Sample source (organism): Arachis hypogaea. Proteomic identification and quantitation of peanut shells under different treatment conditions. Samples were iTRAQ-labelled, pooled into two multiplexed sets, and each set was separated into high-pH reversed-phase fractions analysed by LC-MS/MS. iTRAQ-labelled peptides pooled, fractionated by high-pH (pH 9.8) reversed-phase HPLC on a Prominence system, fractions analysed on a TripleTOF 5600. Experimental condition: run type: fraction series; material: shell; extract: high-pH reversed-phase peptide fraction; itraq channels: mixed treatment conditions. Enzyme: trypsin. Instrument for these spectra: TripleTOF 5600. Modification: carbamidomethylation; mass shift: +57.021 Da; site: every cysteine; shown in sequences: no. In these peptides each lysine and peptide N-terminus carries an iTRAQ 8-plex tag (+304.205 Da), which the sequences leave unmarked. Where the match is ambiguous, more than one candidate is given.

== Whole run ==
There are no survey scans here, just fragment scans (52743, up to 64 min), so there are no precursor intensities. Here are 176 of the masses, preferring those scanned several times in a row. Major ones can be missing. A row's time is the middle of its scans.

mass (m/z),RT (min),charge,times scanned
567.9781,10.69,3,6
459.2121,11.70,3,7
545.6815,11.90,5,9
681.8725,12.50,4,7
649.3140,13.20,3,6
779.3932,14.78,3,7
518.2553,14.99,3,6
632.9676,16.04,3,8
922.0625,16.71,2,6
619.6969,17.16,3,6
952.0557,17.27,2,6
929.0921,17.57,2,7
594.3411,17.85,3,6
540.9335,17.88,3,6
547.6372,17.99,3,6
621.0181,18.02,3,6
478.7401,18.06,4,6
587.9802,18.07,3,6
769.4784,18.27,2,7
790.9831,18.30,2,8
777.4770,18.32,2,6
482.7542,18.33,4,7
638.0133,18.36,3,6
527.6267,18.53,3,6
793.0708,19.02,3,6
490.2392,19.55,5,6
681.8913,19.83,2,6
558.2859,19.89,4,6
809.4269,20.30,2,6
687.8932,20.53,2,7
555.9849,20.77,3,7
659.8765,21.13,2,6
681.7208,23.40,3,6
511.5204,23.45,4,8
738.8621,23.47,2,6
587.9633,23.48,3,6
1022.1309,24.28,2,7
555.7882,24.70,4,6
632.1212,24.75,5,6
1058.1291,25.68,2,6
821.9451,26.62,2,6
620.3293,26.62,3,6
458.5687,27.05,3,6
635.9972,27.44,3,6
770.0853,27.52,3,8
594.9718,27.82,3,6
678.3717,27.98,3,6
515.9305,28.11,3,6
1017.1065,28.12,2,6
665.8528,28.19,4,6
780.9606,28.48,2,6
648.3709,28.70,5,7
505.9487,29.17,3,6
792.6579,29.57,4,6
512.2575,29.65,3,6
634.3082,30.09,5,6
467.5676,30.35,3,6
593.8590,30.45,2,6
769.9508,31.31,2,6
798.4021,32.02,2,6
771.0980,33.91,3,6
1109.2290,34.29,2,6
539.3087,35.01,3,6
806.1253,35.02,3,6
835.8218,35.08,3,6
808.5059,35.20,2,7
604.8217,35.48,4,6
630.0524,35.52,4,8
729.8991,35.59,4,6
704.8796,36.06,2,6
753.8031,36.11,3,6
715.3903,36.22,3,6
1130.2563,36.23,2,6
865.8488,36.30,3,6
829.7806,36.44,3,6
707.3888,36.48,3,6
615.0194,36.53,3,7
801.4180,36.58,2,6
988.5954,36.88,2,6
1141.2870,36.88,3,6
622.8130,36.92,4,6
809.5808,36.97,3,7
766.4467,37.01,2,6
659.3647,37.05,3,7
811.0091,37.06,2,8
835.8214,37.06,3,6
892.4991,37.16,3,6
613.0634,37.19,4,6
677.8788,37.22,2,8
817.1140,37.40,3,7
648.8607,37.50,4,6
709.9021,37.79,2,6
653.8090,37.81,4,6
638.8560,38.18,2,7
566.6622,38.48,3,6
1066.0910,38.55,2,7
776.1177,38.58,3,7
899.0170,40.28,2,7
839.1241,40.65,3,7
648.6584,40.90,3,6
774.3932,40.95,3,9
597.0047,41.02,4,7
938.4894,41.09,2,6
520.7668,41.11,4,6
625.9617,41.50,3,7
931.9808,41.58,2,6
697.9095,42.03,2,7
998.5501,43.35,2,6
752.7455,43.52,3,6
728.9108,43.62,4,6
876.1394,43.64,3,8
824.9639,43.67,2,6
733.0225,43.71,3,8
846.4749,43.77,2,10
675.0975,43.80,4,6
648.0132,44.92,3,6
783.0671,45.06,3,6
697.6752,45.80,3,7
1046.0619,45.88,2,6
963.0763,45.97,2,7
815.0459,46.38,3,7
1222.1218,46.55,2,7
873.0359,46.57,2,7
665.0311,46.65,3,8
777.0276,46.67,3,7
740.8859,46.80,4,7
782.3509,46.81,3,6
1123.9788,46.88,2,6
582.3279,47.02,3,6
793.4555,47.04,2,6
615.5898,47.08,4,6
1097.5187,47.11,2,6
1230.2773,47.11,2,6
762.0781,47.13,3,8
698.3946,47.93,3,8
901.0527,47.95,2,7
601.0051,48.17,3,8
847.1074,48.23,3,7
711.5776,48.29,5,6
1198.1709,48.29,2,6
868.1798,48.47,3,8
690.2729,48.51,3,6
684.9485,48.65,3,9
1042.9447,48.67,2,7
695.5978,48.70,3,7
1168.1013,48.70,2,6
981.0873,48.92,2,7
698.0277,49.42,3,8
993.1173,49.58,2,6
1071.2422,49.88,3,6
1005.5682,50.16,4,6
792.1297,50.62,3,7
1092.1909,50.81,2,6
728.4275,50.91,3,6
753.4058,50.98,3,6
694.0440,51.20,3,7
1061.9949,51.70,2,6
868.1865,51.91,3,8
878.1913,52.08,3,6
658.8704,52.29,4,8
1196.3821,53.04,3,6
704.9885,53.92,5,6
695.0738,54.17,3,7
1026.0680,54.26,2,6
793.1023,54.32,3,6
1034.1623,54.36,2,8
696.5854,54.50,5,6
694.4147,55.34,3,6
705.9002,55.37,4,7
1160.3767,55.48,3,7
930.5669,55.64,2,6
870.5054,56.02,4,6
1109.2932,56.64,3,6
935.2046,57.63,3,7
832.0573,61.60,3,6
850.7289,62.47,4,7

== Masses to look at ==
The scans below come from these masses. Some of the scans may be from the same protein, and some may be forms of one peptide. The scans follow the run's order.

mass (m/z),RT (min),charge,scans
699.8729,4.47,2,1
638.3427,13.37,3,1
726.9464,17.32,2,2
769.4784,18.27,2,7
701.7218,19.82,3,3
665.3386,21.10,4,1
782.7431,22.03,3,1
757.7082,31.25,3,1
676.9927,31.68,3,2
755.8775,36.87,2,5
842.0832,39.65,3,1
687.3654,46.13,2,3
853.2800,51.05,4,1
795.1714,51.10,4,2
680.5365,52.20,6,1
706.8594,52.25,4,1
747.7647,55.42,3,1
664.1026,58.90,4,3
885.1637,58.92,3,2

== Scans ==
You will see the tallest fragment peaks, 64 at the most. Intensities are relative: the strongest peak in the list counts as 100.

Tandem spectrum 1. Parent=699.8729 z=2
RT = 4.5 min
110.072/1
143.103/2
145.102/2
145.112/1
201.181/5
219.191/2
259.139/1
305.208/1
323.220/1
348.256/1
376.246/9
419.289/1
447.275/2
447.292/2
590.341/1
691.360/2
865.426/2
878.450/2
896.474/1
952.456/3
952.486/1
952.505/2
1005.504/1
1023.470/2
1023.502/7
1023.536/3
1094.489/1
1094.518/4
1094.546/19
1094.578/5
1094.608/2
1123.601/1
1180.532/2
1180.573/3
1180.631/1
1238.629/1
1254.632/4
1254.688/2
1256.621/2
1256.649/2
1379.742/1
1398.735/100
Peaks accounted for: y2-NH3 259.139; cleaved tag 305.208; a1 348.256; b1 376.246; a2 419.289; b2 447.292; y6 691.360; y8 865.426; b7-H2O 878.450; b7 896.474; y9 952.456; y10-H2O 1005.504; y10 1023.502; b9 1123.601; prec 1398.735
Call: AASSSTSLNTR
Estimated confidence: 0.99
From: HTH cro/C1-type domain-containing protein (Ahy_A07g037241, A0A445CI67)

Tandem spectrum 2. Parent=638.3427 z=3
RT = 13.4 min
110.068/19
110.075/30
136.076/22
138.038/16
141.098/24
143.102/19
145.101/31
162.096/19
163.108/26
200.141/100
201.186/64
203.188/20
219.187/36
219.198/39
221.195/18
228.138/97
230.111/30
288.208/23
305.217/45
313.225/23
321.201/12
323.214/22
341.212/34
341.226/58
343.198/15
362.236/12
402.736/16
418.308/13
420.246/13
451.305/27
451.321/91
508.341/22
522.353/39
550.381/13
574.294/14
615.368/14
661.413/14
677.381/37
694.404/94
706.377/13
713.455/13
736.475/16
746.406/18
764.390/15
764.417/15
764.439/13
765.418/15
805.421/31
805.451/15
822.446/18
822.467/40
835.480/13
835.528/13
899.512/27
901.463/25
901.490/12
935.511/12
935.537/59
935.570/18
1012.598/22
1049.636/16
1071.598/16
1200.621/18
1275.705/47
Peaks accounted for: imm(Y) 136.076; y1 451.321; b4 677.381; y3 713.455; b5-H2O 746.406; b5 764.417; y5 899.512; b6 901.463; y6 1012.598; b8 1071.598; b9 1200.621
Call: IGSDSHLGEVYK
Estimated confidence: 0.98
From: Ferredoxin--nitrite reductase, chloroplastic (Ahy_B10g103087, A0A444X377)

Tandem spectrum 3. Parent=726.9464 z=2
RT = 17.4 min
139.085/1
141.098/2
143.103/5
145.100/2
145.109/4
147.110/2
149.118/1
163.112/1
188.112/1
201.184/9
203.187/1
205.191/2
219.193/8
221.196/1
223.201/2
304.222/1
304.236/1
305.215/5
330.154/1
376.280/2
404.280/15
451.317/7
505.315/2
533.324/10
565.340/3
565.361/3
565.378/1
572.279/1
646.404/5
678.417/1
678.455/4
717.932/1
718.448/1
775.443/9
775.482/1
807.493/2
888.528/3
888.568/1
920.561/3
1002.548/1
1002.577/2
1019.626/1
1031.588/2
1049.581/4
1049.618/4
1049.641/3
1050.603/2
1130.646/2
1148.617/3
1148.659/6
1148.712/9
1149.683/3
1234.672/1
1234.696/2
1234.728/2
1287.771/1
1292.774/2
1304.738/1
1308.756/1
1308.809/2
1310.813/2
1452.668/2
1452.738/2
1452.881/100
Peaks accounted for: cleaved tag 305.215; a1 376.280; b1 404.280; y1 451.317; b2 533.324; y2 565.361; b3 646.404; y3 678.455; prec-H2O++ 717.932; prec-NH3++ 718.448; b4 775.443; y4 807.493; b5 888.528; y5 920.561; b6 1002.577; y6-H2O 1031.588; y6 1049.618; prec 1452.881
Call: VELELNK
Estimated confidence: 0.95
From: Alpha/beta hydrolase fold-3 domain-containing protein (Ahy_B10g102421, A0A444X1S9)

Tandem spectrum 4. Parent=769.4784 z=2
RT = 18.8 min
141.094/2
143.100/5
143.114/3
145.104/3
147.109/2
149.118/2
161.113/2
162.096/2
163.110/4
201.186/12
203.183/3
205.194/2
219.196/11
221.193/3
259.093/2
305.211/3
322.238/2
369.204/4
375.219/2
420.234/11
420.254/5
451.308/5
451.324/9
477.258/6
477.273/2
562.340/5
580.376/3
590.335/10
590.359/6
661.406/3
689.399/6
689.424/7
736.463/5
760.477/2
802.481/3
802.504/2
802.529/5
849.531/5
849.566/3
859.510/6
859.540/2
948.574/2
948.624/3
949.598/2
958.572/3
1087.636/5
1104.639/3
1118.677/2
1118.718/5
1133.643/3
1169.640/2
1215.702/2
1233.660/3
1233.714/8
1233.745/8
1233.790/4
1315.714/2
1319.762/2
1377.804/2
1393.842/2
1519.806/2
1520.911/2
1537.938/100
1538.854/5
Peaks accounted for: cleaved tag 305.211; b1 420.234; y1 451.324; b2 477.258; a3 562.340; b3 590.335; y3-H2O 661.406; b4 689.424; y4 736.463; prec-H2O++ 760.477; b5 802.504; y5 849.531; b6 859.510; b7 958.572; b8 1087.636; y8 1118.718; prec 1537.938
Call: DGIVLGVEK
Estimated confidence: 0.99
From: Proteasome subunit alpha type (Ahy_A10g047187, A0A445B1X8)

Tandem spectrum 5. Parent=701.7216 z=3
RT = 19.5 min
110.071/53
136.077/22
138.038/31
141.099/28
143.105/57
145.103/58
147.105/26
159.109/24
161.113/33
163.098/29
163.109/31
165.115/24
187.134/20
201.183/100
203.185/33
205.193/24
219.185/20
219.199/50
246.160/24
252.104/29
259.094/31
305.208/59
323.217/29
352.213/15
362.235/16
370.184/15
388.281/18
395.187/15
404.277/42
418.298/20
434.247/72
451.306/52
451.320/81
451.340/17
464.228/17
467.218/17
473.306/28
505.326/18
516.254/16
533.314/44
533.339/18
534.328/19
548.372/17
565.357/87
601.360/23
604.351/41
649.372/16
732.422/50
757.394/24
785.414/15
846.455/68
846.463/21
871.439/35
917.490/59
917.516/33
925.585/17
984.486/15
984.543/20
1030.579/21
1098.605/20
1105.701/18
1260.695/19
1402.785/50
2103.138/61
Peaks accounted for: imm(H) 110.071; cleaved tag 305.208; b1 434.247; y1 451.320; a2 505.326; b2 533.314; y2 565.357; b3 604.351; b4 732.422; b5 846.463; b6 917.490; b7 1030.579; prec 2103.138
Call: EVAQNAIEEIHNK
Estimated confidence: 0.99
From: RRM domain-containing protein (Ahy_A02g009677, A0A445EHN5)

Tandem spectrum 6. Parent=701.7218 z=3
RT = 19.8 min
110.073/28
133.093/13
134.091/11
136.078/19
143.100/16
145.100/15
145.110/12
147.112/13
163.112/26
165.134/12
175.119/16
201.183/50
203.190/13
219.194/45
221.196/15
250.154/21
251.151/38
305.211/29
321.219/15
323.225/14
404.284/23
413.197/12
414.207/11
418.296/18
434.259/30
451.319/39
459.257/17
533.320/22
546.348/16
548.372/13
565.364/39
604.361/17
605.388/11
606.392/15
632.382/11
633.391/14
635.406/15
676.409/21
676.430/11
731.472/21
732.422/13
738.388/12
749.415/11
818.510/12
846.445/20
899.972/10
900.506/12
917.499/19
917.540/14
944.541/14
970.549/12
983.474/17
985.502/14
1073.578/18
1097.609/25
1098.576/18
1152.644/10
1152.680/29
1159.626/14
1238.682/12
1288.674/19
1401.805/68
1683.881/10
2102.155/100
Same precursor as scan 5 and at about the same time. Recurring here: scan 5's b1, b2, b3, b4, b6, y1 and y2.
Peaks accounted for: imm(H) 110.073; cleaved tag 305.211; b1 434.259; y1 451.319; b2 533.320; y2 565.364; b3 604.361; b4 732.422; b6 917.499; y5 944.541; y6 1073.578; b8 1159.626; b9 1288.674
Call: EVAQNAIEEIHNK
Estimated confidence: 0.99
From: RRM domain-containing protein (Ahy_A02g009677, A0A445EHN5)

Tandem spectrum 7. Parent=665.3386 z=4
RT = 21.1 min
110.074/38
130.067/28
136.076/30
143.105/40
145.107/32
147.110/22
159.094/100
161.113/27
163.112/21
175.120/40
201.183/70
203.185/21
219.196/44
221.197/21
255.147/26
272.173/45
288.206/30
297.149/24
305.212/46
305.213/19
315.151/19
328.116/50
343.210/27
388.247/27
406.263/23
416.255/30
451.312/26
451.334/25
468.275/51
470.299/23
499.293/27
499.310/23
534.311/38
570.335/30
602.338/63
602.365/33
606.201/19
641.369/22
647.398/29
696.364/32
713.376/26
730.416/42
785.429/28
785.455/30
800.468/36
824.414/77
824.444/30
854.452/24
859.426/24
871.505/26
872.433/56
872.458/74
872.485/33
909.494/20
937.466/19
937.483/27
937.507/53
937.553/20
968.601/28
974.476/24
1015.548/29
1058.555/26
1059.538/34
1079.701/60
Peaks accounted for: imm(Y) 136.076; imm(W) 159.094; y1 175.120; y2 288.206; cleaved tag 305.212; b1 406.263; y3 416.255; b2 534.311; y4 602.338; int. PDDYD 606.201; b3 647.398; y5-NH3 713.376; b8++ 785.429; y6 859.426; y7 974.476; b4 1079.701
Call: TQLKPDDYDDEQWQIR
Estimated confidence: 0.99
From: U5 small nuclear ribonucleoprotein TSSC4 (Ahy_A06g029465, A0A445CT89)

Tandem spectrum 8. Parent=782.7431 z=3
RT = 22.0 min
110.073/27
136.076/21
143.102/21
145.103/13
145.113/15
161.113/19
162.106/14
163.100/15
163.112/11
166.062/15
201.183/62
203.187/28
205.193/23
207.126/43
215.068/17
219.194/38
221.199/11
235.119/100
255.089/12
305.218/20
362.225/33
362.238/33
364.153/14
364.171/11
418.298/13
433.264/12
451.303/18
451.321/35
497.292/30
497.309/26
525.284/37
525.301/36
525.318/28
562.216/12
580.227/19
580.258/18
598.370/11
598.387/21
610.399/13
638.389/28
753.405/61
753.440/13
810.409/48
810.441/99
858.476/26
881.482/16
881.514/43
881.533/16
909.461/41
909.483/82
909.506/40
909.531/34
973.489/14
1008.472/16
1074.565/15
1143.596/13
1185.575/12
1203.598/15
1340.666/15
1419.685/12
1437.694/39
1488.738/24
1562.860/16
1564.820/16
Peaks accounted for: imm(H) 110.073; imm(Y) 136.076; b1 362.238; y1 451.321; a2 497.309; b2 525.301; y2 598.387; a3 610.399; b3 638.389; b4 753.405; b12++ 810.409; b5 810.441; y4 858.476; a6 881.514; b6 909.506; y5 973.489; y6 1074.565; b8 1143.596; y7-H2O 1185.575; y7 1203.598; y8 1340.666; y9-H2O 1419.685; y9 1437.694; b11 1488.738
Call: GYIDGVPHETDMEFK
Estimated confidence: 0.99
From: Enoyl reductase (ER) domain-containing protein (Ahy_A04g017086, A0A445D9V6)

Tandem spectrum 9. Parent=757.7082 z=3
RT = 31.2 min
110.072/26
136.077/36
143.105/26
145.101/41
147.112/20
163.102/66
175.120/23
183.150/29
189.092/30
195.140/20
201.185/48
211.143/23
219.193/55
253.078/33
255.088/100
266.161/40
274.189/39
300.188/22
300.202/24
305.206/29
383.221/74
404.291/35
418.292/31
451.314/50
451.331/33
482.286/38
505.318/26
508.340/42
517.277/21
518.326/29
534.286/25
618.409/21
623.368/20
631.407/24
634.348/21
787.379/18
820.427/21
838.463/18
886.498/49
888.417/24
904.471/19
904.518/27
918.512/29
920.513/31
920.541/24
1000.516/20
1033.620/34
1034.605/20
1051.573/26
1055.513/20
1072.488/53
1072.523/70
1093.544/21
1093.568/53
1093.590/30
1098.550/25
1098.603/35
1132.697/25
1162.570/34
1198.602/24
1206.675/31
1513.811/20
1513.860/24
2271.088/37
Peaks accounted for: imm(Y) 136.077; y1 175.120; b2 518.326; b3 631.407; y7 787.379; b6-H2O 886.498; y8 888.417; b6 904.518; b7 1051.573; y10 1072.523; b8 1198.602
Call: NVLDGTFM(+15.99)PSTSFTGGYR with an M+1 precursor
Estimated confidence: 0.90
From: a variant or close relative of Allene oxide synthase (Ahy_A03g016596, A0A445E3T0)

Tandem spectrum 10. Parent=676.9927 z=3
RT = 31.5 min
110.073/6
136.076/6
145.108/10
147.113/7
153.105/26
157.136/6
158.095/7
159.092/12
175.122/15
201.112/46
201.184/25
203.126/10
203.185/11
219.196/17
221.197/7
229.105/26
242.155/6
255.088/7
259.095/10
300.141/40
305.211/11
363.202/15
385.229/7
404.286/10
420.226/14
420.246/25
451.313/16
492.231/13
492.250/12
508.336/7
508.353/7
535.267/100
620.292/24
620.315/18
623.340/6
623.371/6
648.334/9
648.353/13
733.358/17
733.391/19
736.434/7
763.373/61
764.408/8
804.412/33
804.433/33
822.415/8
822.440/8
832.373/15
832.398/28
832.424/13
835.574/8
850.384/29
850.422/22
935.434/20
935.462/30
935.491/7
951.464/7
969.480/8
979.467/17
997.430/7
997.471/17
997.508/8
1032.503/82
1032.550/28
Peaks accounted for: y1-NH3 158.095; y1 175.122; int. PMA 300.141; cleaved tag 305.211; y3 363.202; b1 420.246; y4 492.250; b2 535.267; y5 620.292; b3 648.353; y6 733.391; b4 763.373; y7 804.412; a5 822.415; b5-H2O 832.398; b5 850.422; y8 935.462; a6 969.480; b6-H2O 979.467; b6 997.471; y9 1032.503
Call: DDLDSFPMAIQESTR
Estimated confidence: 0.99
From: Mitochondrial Rho GTPase (Ahy_A09g044635, A0A445BKG6)

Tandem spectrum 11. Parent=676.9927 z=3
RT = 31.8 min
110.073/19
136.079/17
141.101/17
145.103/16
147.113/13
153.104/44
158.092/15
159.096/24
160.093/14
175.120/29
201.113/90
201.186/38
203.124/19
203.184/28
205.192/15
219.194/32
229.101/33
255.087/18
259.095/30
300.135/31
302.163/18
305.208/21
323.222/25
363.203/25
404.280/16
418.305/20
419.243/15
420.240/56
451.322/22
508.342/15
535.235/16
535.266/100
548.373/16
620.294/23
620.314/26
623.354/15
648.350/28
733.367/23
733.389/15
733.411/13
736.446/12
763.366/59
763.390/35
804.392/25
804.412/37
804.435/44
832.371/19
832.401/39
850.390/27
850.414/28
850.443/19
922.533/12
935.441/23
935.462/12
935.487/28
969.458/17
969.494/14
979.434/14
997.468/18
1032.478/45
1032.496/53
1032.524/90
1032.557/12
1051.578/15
Same precursor as scan 10 and at about the same time. Recurring here: scan 10's b6, y1, y3, y5, y6, y7, y8 and y9.
Peaks accounted for: y1-NH3 158.092; y1 175.120; int. PMA 300.135; y3 363.203; b1 420.240; b2 535.266; y5 620.294; b3 648.350; y6 733.389; b4 763.366; y7 804.412; b5-H2O 832.401; b5 850.414; y8 935.462; b6 997.468; y9 1032.524
Call: DDLDSFPMAIQESTR
Estimated confidence: 0.99
From: Mitochondrial Rho GTPase (Ahy_A09g044635, A0A445BKG6)

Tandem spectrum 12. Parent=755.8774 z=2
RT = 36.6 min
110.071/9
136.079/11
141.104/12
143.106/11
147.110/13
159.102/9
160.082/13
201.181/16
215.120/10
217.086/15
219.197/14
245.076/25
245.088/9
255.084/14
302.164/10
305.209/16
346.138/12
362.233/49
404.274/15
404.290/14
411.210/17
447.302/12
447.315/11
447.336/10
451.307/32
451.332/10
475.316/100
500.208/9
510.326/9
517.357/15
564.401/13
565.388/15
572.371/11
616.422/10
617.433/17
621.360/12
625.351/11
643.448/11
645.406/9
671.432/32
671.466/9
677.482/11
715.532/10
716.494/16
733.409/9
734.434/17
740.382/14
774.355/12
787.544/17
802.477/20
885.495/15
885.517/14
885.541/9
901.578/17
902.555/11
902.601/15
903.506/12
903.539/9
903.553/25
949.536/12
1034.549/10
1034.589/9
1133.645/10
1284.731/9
Peaks accounted for: y2-H2O 245.076; cleaved tag 305.209; b1 362.233; a2 447.315; b2 475.316; b3 572.371; b4 671.432; b5 802.477; b6-H2O 885.517; b6 903.539; b7 1034.549; b8 1133.645
Call: GIPVMTMVDED
Estimated confidence: 0.99
From: Polyribonucleotide nucleotidyltransferase 2, mitochondrial (Ahy_A05g023460, A0A445D3J6)

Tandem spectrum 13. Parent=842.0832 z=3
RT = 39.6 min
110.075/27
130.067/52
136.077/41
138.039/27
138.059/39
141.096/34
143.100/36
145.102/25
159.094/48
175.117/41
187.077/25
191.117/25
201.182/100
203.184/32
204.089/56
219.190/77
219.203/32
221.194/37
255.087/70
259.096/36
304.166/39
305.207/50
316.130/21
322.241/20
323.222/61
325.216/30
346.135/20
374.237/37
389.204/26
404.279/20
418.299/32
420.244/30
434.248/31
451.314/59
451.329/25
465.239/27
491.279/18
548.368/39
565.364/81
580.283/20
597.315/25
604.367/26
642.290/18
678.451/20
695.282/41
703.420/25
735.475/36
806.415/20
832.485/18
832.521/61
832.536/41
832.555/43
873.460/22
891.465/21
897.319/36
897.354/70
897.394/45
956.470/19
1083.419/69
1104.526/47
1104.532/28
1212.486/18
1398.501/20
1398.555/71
Peaks accounted for: imm(W) 159.094; y1 451.314; b1 465.239; y2 565.364; y3 678.451; y4 735.475; y5 832.521; b5 897.354; b6 1083.419; b7 1212.486; b9 1398.555
Call: CDDSDWEGEFFPGINK
Estimated confidence: 0.99
From: Xylose isomerase (Ahy_B03g064806, A0A445A0D9)

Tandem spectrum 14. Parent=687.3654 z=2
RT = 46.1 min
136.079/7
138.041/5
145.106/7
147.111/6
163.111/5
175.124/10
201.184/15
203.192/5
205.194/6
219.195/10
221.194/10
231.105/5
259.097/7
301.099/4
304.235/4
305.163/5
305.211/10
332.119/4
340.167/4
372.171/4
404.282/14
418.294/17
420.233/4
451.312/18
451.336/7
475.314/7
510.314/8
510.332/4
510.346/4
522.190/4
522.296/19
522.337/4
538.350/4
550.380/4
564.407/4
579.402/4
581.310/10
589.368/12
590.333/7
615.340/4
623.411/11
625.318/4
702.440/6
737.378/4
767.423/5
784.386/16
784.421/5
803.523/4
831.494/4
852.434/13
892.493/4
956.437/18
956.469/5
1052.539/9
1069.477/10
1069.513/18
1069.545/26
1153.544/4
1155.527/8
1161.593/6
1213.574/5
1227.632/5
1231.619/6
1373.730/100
Peaks accounted for: y2-NH3 305.163; cleaved tag 305.211; b1 418.294; b2 475.314; y4 522.296; b3 590.333; y6 784.386; b5 852.434; y8 956.437; b7 1052.539; prec 1373.730
Call: LGDFN(+0.98)SLFR
Estimated confidence: 0.99
From: Mitochondrial Rho GTPase (Ahy_A09g044635, A0A445BKG6)

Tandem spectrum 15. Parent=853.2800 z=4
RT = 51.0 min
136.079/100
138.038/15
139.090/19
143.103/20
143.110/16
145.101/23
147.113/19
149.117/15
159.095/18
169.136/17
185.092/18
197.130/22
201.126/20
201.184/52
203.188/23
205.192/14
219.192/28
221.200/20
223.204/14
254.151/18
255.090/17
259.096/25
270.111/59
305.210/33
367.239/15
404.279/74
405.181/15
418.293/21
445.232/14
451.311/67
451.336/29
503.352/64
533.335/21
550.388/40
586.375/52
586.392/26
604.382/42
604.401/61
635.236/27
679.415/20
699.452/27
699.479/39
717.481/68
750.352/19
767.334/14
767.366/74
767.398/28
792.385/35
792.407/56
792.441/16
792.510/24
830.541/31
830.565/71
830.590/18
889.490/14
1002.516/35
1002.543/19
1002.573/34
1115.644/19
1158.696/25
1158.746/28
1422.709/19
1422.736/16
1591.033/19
Peaks accounted for: imm(Y) 136.079; int. PVG 254.151; int. PGD 270.111; cleaved tag 305.210; b1 404.279; y1 451.311; b2 503.352; y2 550.388; b3-H2O 586.392; b3 604.401; b4-H2O 699.479; b4 717.481; y4 792.510; b5 830.565; y8 1158.746; y9 1591.033
Call: VVTILPGDYSDLELKPVGILEVK
Estimated confidence: 0.90
From: Synaptotagmin (Ahy_A01g001268, A0A445EMS9)

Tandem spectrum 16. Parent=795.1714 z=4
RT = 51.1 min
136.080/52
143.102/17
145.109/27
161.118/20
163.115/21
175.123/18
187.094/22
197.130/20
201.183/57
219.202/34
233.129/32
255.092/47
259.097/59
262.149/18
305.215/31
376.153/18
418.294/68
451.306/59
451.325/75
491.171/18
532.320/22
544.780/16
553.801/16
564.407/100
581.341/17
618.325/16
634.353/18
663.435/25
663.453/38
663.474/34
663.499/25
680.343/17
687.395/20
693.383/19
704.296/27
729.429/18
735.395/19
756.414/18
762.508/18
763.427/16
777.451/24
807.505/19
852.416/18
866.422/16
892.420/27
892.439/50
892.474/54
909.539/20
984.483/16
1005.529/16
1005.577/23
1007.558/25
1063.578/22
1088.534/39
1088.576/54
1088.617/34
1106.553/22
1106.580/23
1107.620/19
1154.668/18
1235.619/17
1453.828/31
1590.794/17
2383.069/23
Peaks accounted for: imm(Y) 136.080; cleaved tag 305.215; int. DPY 376.153; b1 418.294; y1 451.325; y2 564.407; y3 663.474; int. PYDDNV 704.296; b4 763.427; b5 892.474; b6 1005.529; b7-H2O 1088.576; y7-H2O 1088.617; b7 1106.580
Call: ISEEEITFLTGGDDPYDDNVVLK
Estimated confidence: 0.90
From: fructokinase (Ahy_A05g022083, A0A445CZL2)

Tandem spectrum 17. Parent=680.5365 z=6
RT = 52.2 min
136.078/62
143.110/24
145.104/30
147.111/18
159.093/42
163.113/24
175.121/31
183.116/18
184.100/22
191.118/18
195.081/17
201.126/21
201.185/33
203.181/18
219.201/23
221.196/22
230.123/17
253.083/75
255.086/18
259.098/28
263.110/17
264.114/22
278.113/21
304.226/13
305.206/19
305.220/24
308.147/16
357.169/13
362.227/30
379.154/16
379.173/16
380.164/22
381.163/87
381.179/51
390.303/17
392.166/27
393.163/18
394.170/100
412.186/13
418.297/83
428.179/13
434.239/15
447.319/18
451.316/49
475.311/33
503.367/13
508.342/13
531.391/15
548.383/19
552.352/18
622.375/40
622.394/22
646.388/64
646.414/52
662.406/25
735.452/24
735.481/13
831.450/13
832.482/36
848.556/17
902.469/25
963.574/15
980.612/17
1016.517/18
Peaks accounted for: nothing assigned
Call: not identified

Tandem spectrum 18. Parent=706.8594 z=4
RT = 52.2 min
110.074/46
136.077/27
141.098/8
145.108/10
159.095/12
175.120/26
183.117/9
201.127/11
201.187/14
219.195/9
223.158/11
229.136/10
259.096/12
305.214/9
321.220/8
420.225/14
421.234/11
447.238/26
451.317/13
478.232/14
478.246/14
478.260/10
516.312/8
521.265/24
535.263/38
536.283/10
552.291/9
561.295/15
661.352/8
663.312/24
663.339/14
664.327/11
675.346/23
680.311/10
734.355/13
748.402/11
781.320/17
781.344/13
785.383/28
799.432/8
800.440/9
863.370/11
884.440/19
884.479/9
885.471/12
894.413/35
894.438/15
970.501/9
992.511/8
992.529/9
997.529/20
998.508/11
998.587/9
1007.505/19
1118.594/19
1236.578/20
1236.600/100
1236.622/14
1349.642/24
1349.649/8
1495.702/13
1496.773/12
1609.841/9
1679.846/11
Peaks accounted for: y1 175.120; cleaved tag 305.214; b5++ 447.238; y4 478.246; b7-H2O++ 552.291; b7++ 561.295; b9++ 675.346; y7 781.344; y8 894.413; b6 992.529; y9 1007.505; b8 1236.600; b10 1496.773; b11 1609.841
Call: RESTDVEDLFIAHIIGMDTMAR
Estimated confidence: 0.99
From: Xylose isomerase (Ahy_B03g064806, A0A445A0D9)

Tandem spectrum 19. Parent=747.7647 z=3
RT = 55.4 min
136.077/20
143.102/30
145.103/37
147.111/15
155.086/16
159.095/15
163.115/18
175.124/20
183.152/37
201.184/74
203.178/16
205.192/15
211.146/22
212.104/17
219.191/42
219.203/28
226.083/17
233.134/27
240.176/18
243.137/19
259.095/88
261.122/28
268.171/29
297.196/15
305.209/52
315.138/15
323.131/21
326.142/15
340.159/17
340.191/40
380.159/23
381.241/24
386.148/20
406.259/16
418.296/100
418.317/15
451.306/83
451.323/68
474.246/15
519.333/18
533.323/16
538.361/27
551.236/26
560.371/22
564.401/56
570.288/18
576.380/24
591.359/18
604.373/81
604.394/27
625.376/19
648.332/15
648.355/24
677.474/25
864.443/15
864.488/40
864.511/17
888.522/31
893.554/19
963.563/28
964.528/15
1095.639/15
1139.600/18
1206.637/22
Peaks accounted for: imm(Y) 136.077; imm(W) 159.095; cleaved tag 305.209; b1 418.296; y1 451.323; y2 564.401; a2 576.380; b2 604.373; y3 677.474; b4 864.488; y5 893.554; b5 963.563; b7 1206.637
Call: IWPYVNEAASELIK
Estimated confidence: 0.99
From: Synaptotagmin (Ahy_A01g001268, A0A445EMS9)

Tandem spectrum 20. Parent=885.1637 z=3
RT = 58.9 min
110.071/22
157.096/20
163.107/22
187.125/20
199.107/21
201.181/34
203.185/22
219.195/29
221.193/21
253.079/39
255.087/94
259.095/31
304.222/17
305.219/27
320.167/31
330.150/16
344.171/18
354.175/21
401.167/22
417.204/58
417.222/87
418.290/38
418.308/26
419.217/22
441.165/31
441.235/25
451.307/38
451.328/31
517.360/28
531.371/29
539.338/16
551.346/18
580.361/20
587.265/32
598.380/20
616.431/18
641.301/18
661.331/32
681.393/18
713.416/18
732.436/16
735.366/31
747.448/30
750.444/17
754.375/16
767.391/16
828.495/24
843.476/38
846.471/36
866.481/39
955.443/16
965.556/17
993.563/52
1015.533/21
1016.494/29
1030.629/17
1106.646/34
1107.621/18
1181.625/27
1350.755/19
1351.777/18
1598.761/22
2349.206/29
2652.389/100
Peaks accounted for: imm(H) 110.071; b1 418.290; y1 451.307; b2 531.371; y2 598.380; y3 713.416; b4 747.448; y6 1016.494; b7 1030.629
Call: ILTDILGLEDHLGDMDFK
Estimated confidence: 0.90
From: Polyribonucleotide nucleotidyltransferase 2, mitochondrial (Ahy_A05g023460, A0A445D3J6)

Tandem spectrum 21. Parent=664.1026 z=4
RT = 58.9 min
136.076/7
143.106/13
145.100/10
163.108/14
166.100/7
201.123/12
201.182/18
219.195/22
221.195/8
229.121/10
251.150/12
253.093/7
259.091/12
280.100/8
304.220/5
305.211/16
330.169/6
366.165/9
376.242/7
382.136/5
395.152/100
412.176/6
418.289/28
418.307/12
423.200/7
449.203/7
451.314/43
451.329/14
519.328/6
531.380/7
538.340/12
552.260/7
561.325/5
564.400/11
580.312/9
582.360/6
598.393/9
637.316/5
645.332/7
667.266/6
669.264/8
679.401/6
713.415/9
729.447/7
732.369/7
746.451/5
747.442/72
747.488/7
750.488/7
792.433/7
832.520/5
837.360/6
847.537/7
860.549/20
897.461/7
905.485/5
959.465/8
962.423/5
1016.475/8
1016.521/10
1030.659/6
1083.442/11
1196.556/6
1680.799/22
The same neutral mass as scan 20, in a different charge state and at about the same time. Shared peaks include that scan's b1, b2, b4, y1, y2 and y3.
Peaks accounted for: cleaved tag 305.211; int. EDH 382.136; b1 418.289; int. DHLG 423.200; y1 451.314; b2 531.380; y2 598.393; y3 713.415; b4-H2O 729.447; b4 747.442; b5 860.549; y13++ 897.461; b14++ 905.485; y5 959.465; y6 1016.521; b7 1030.659; y12 1680.799
Call: ILTDILGLEDHLGDMDFK
Estimated confidence: 0.99
From: Polyribonucleotide nucleotidyltransferase 2, mitochondrial (Ahy_A05g023460, A0A445D3J6)

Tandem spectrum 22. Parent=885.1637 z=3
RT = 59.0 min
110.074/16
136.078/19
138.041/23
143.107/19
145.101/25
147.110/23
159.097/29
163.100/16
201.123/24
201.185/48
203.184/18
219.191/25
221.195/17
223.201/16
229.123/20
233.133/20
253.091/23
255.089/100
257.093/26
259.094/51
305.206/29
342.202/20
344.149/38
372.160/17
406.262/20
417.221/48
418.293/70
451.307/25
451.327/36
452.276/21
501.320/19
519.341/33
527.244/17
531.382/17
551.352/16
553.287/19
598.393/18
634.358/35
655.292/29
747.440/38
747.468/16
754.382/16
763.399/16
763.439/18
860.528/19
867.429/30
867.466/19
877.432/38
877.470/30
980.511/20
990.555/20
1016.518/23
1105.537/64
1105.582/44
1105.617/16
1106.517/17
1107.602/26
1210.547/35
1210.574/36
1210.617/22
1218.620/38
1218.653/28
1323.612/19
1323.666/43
The same precursor as scan 20 and at about the same time. The peaks in common include that scan's b1, b2 and y2.
Peaks accounted for: imm(H) 110.074; b1 418.293; y1 451.327; b2 531.382; y2 598.393; b4 747.468; b5 860.528; y6 1016.518
Call: ILTDILGLEDHLGDMDFK
Estimated confidence: 0.90
From: Polyribonucleotide nucleotidyltransferase 2, mitochondrial (Ahy_A05g023460, A0A445D3J6)

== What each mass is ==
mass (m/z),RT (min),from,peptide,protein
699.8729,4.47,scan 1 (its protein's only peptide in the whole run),AASSSTSLNTR,HTH cro/C1-type domain-containing protein (A0A445CI67) (rests on one peptide)
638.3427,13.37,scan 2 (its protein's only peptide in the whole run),IGSDSHLGEVYK,"Ferredoxin--nitrite reductase, chloroplastic (A0A444X377) (rests on one peptide)"
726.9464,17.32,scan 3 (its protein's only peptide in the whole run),VELELNK,Alpha/beta hydrolase fold-3 domain-containing protein (A0A444X1S9) (rests on one peptide)
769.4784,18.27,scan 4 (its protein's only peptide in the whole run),DGIVLGVEK,Proteasome subunit alpha type (A0A445B1X8) (rests on one peptide)
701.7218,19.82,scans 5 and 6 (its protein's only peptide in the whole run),EVAQNAIEEIHNK,RRM domain-containing protein (A0A445EHN5) (rests on one peptide)
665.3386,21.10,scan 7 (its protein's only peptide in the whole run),TQLKPDDYDDEQWQIR,U5 small nuclear ribonucleoprotein TSSC4 (A0A445CT89) (rests on one peptide)
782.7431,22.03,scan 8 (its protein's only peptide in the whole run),GYIDGVPHETDMEFK,Enoyl reductase (ER) domain-containing protein (A0A445D9V6) (rests on one peptide)
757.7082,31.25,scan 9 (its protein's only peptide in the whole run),NVLDGTFM(+15.99)PSTSFTGGYR with an M+1 precursor,a variant or close relative of Allene oxide synthase (A0A445E3T0) (rests on one peptide)
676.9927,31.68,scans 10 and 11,DDLDSFPMAIQESTR,Mitochondrial Rho GTPase (A0A445BKG6)
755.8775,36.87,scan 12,GIPVMTMVDED,"Polyribonucleotide nucleotidyltransferase 2, mitochondrial (A0A445D3J6)"
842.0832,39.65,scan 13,CDDSDWEGEFFPGINK,Xylose isomerase (A0A445A0D9)
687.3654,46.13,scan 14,LGDFN(+0.98)SLFR,Mitochondrial Rho GTPase (A0A445BKG6)
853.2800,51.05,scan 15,VVTILPGDYSDLELKPVGILEVK,Synaptotagmin (A0A445EMS9)
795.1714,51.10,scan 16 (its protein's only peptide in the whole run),ISEEEITFLTGGDDPYDDNVVLK,fructokinase (A0A445CZL2) (rests on one peptide)
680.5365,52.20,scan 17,unknown,-
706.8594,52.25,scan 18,RESTDVEDLFIAHIIGMDTMAR,Xylose isomerase (A0A445A0D9)
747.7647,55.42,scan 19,IWPYVNEAASELIK,Synaptotagmin (A0A445EMS9)
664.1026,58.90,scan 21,ILTDILGLEDHLGDMDFK,"Polyribonucleotide nucleotidyltransferase 2, mitochondrial (A0A445D3J6)"
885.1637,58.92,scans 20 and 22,ILTDILGLEDHLGDMDFK,"Polyribonucleotide nucleotidyltransferase 2, mitochondrial (A0A445D3J6)"

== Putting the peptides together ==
- Scans 10, 11 and 14: 2 peptides of Mitochondrial Rho GTPase (Ahy_A09g044635, A0A445BKG6). These scans cover residues 546-560 and 577-585 of its 646 residues.
- Scans 12, 20, 21 and 22: 2 peptides of Polyribonucleotide nucleotidyltransferase 2, mitochondrial (Ahy_A05g023460, A0A445D3J6). These scans cover residues 534-551 and 995-1005 of its 1005 residues.
- Scans 13 and 18: 2 peptides of Xylose isomerase (Ahy_B03g064806, A0A445A0D9). These scans cover residues 35-50 and 409-430 of its 501 residues.
- Scans 15 and 19: 2 peptides of Synaptotagmin (Ahy_A01g001268, A0A445EMS9). These scans cover residues 88-101 and 252-274 of its 573 residues.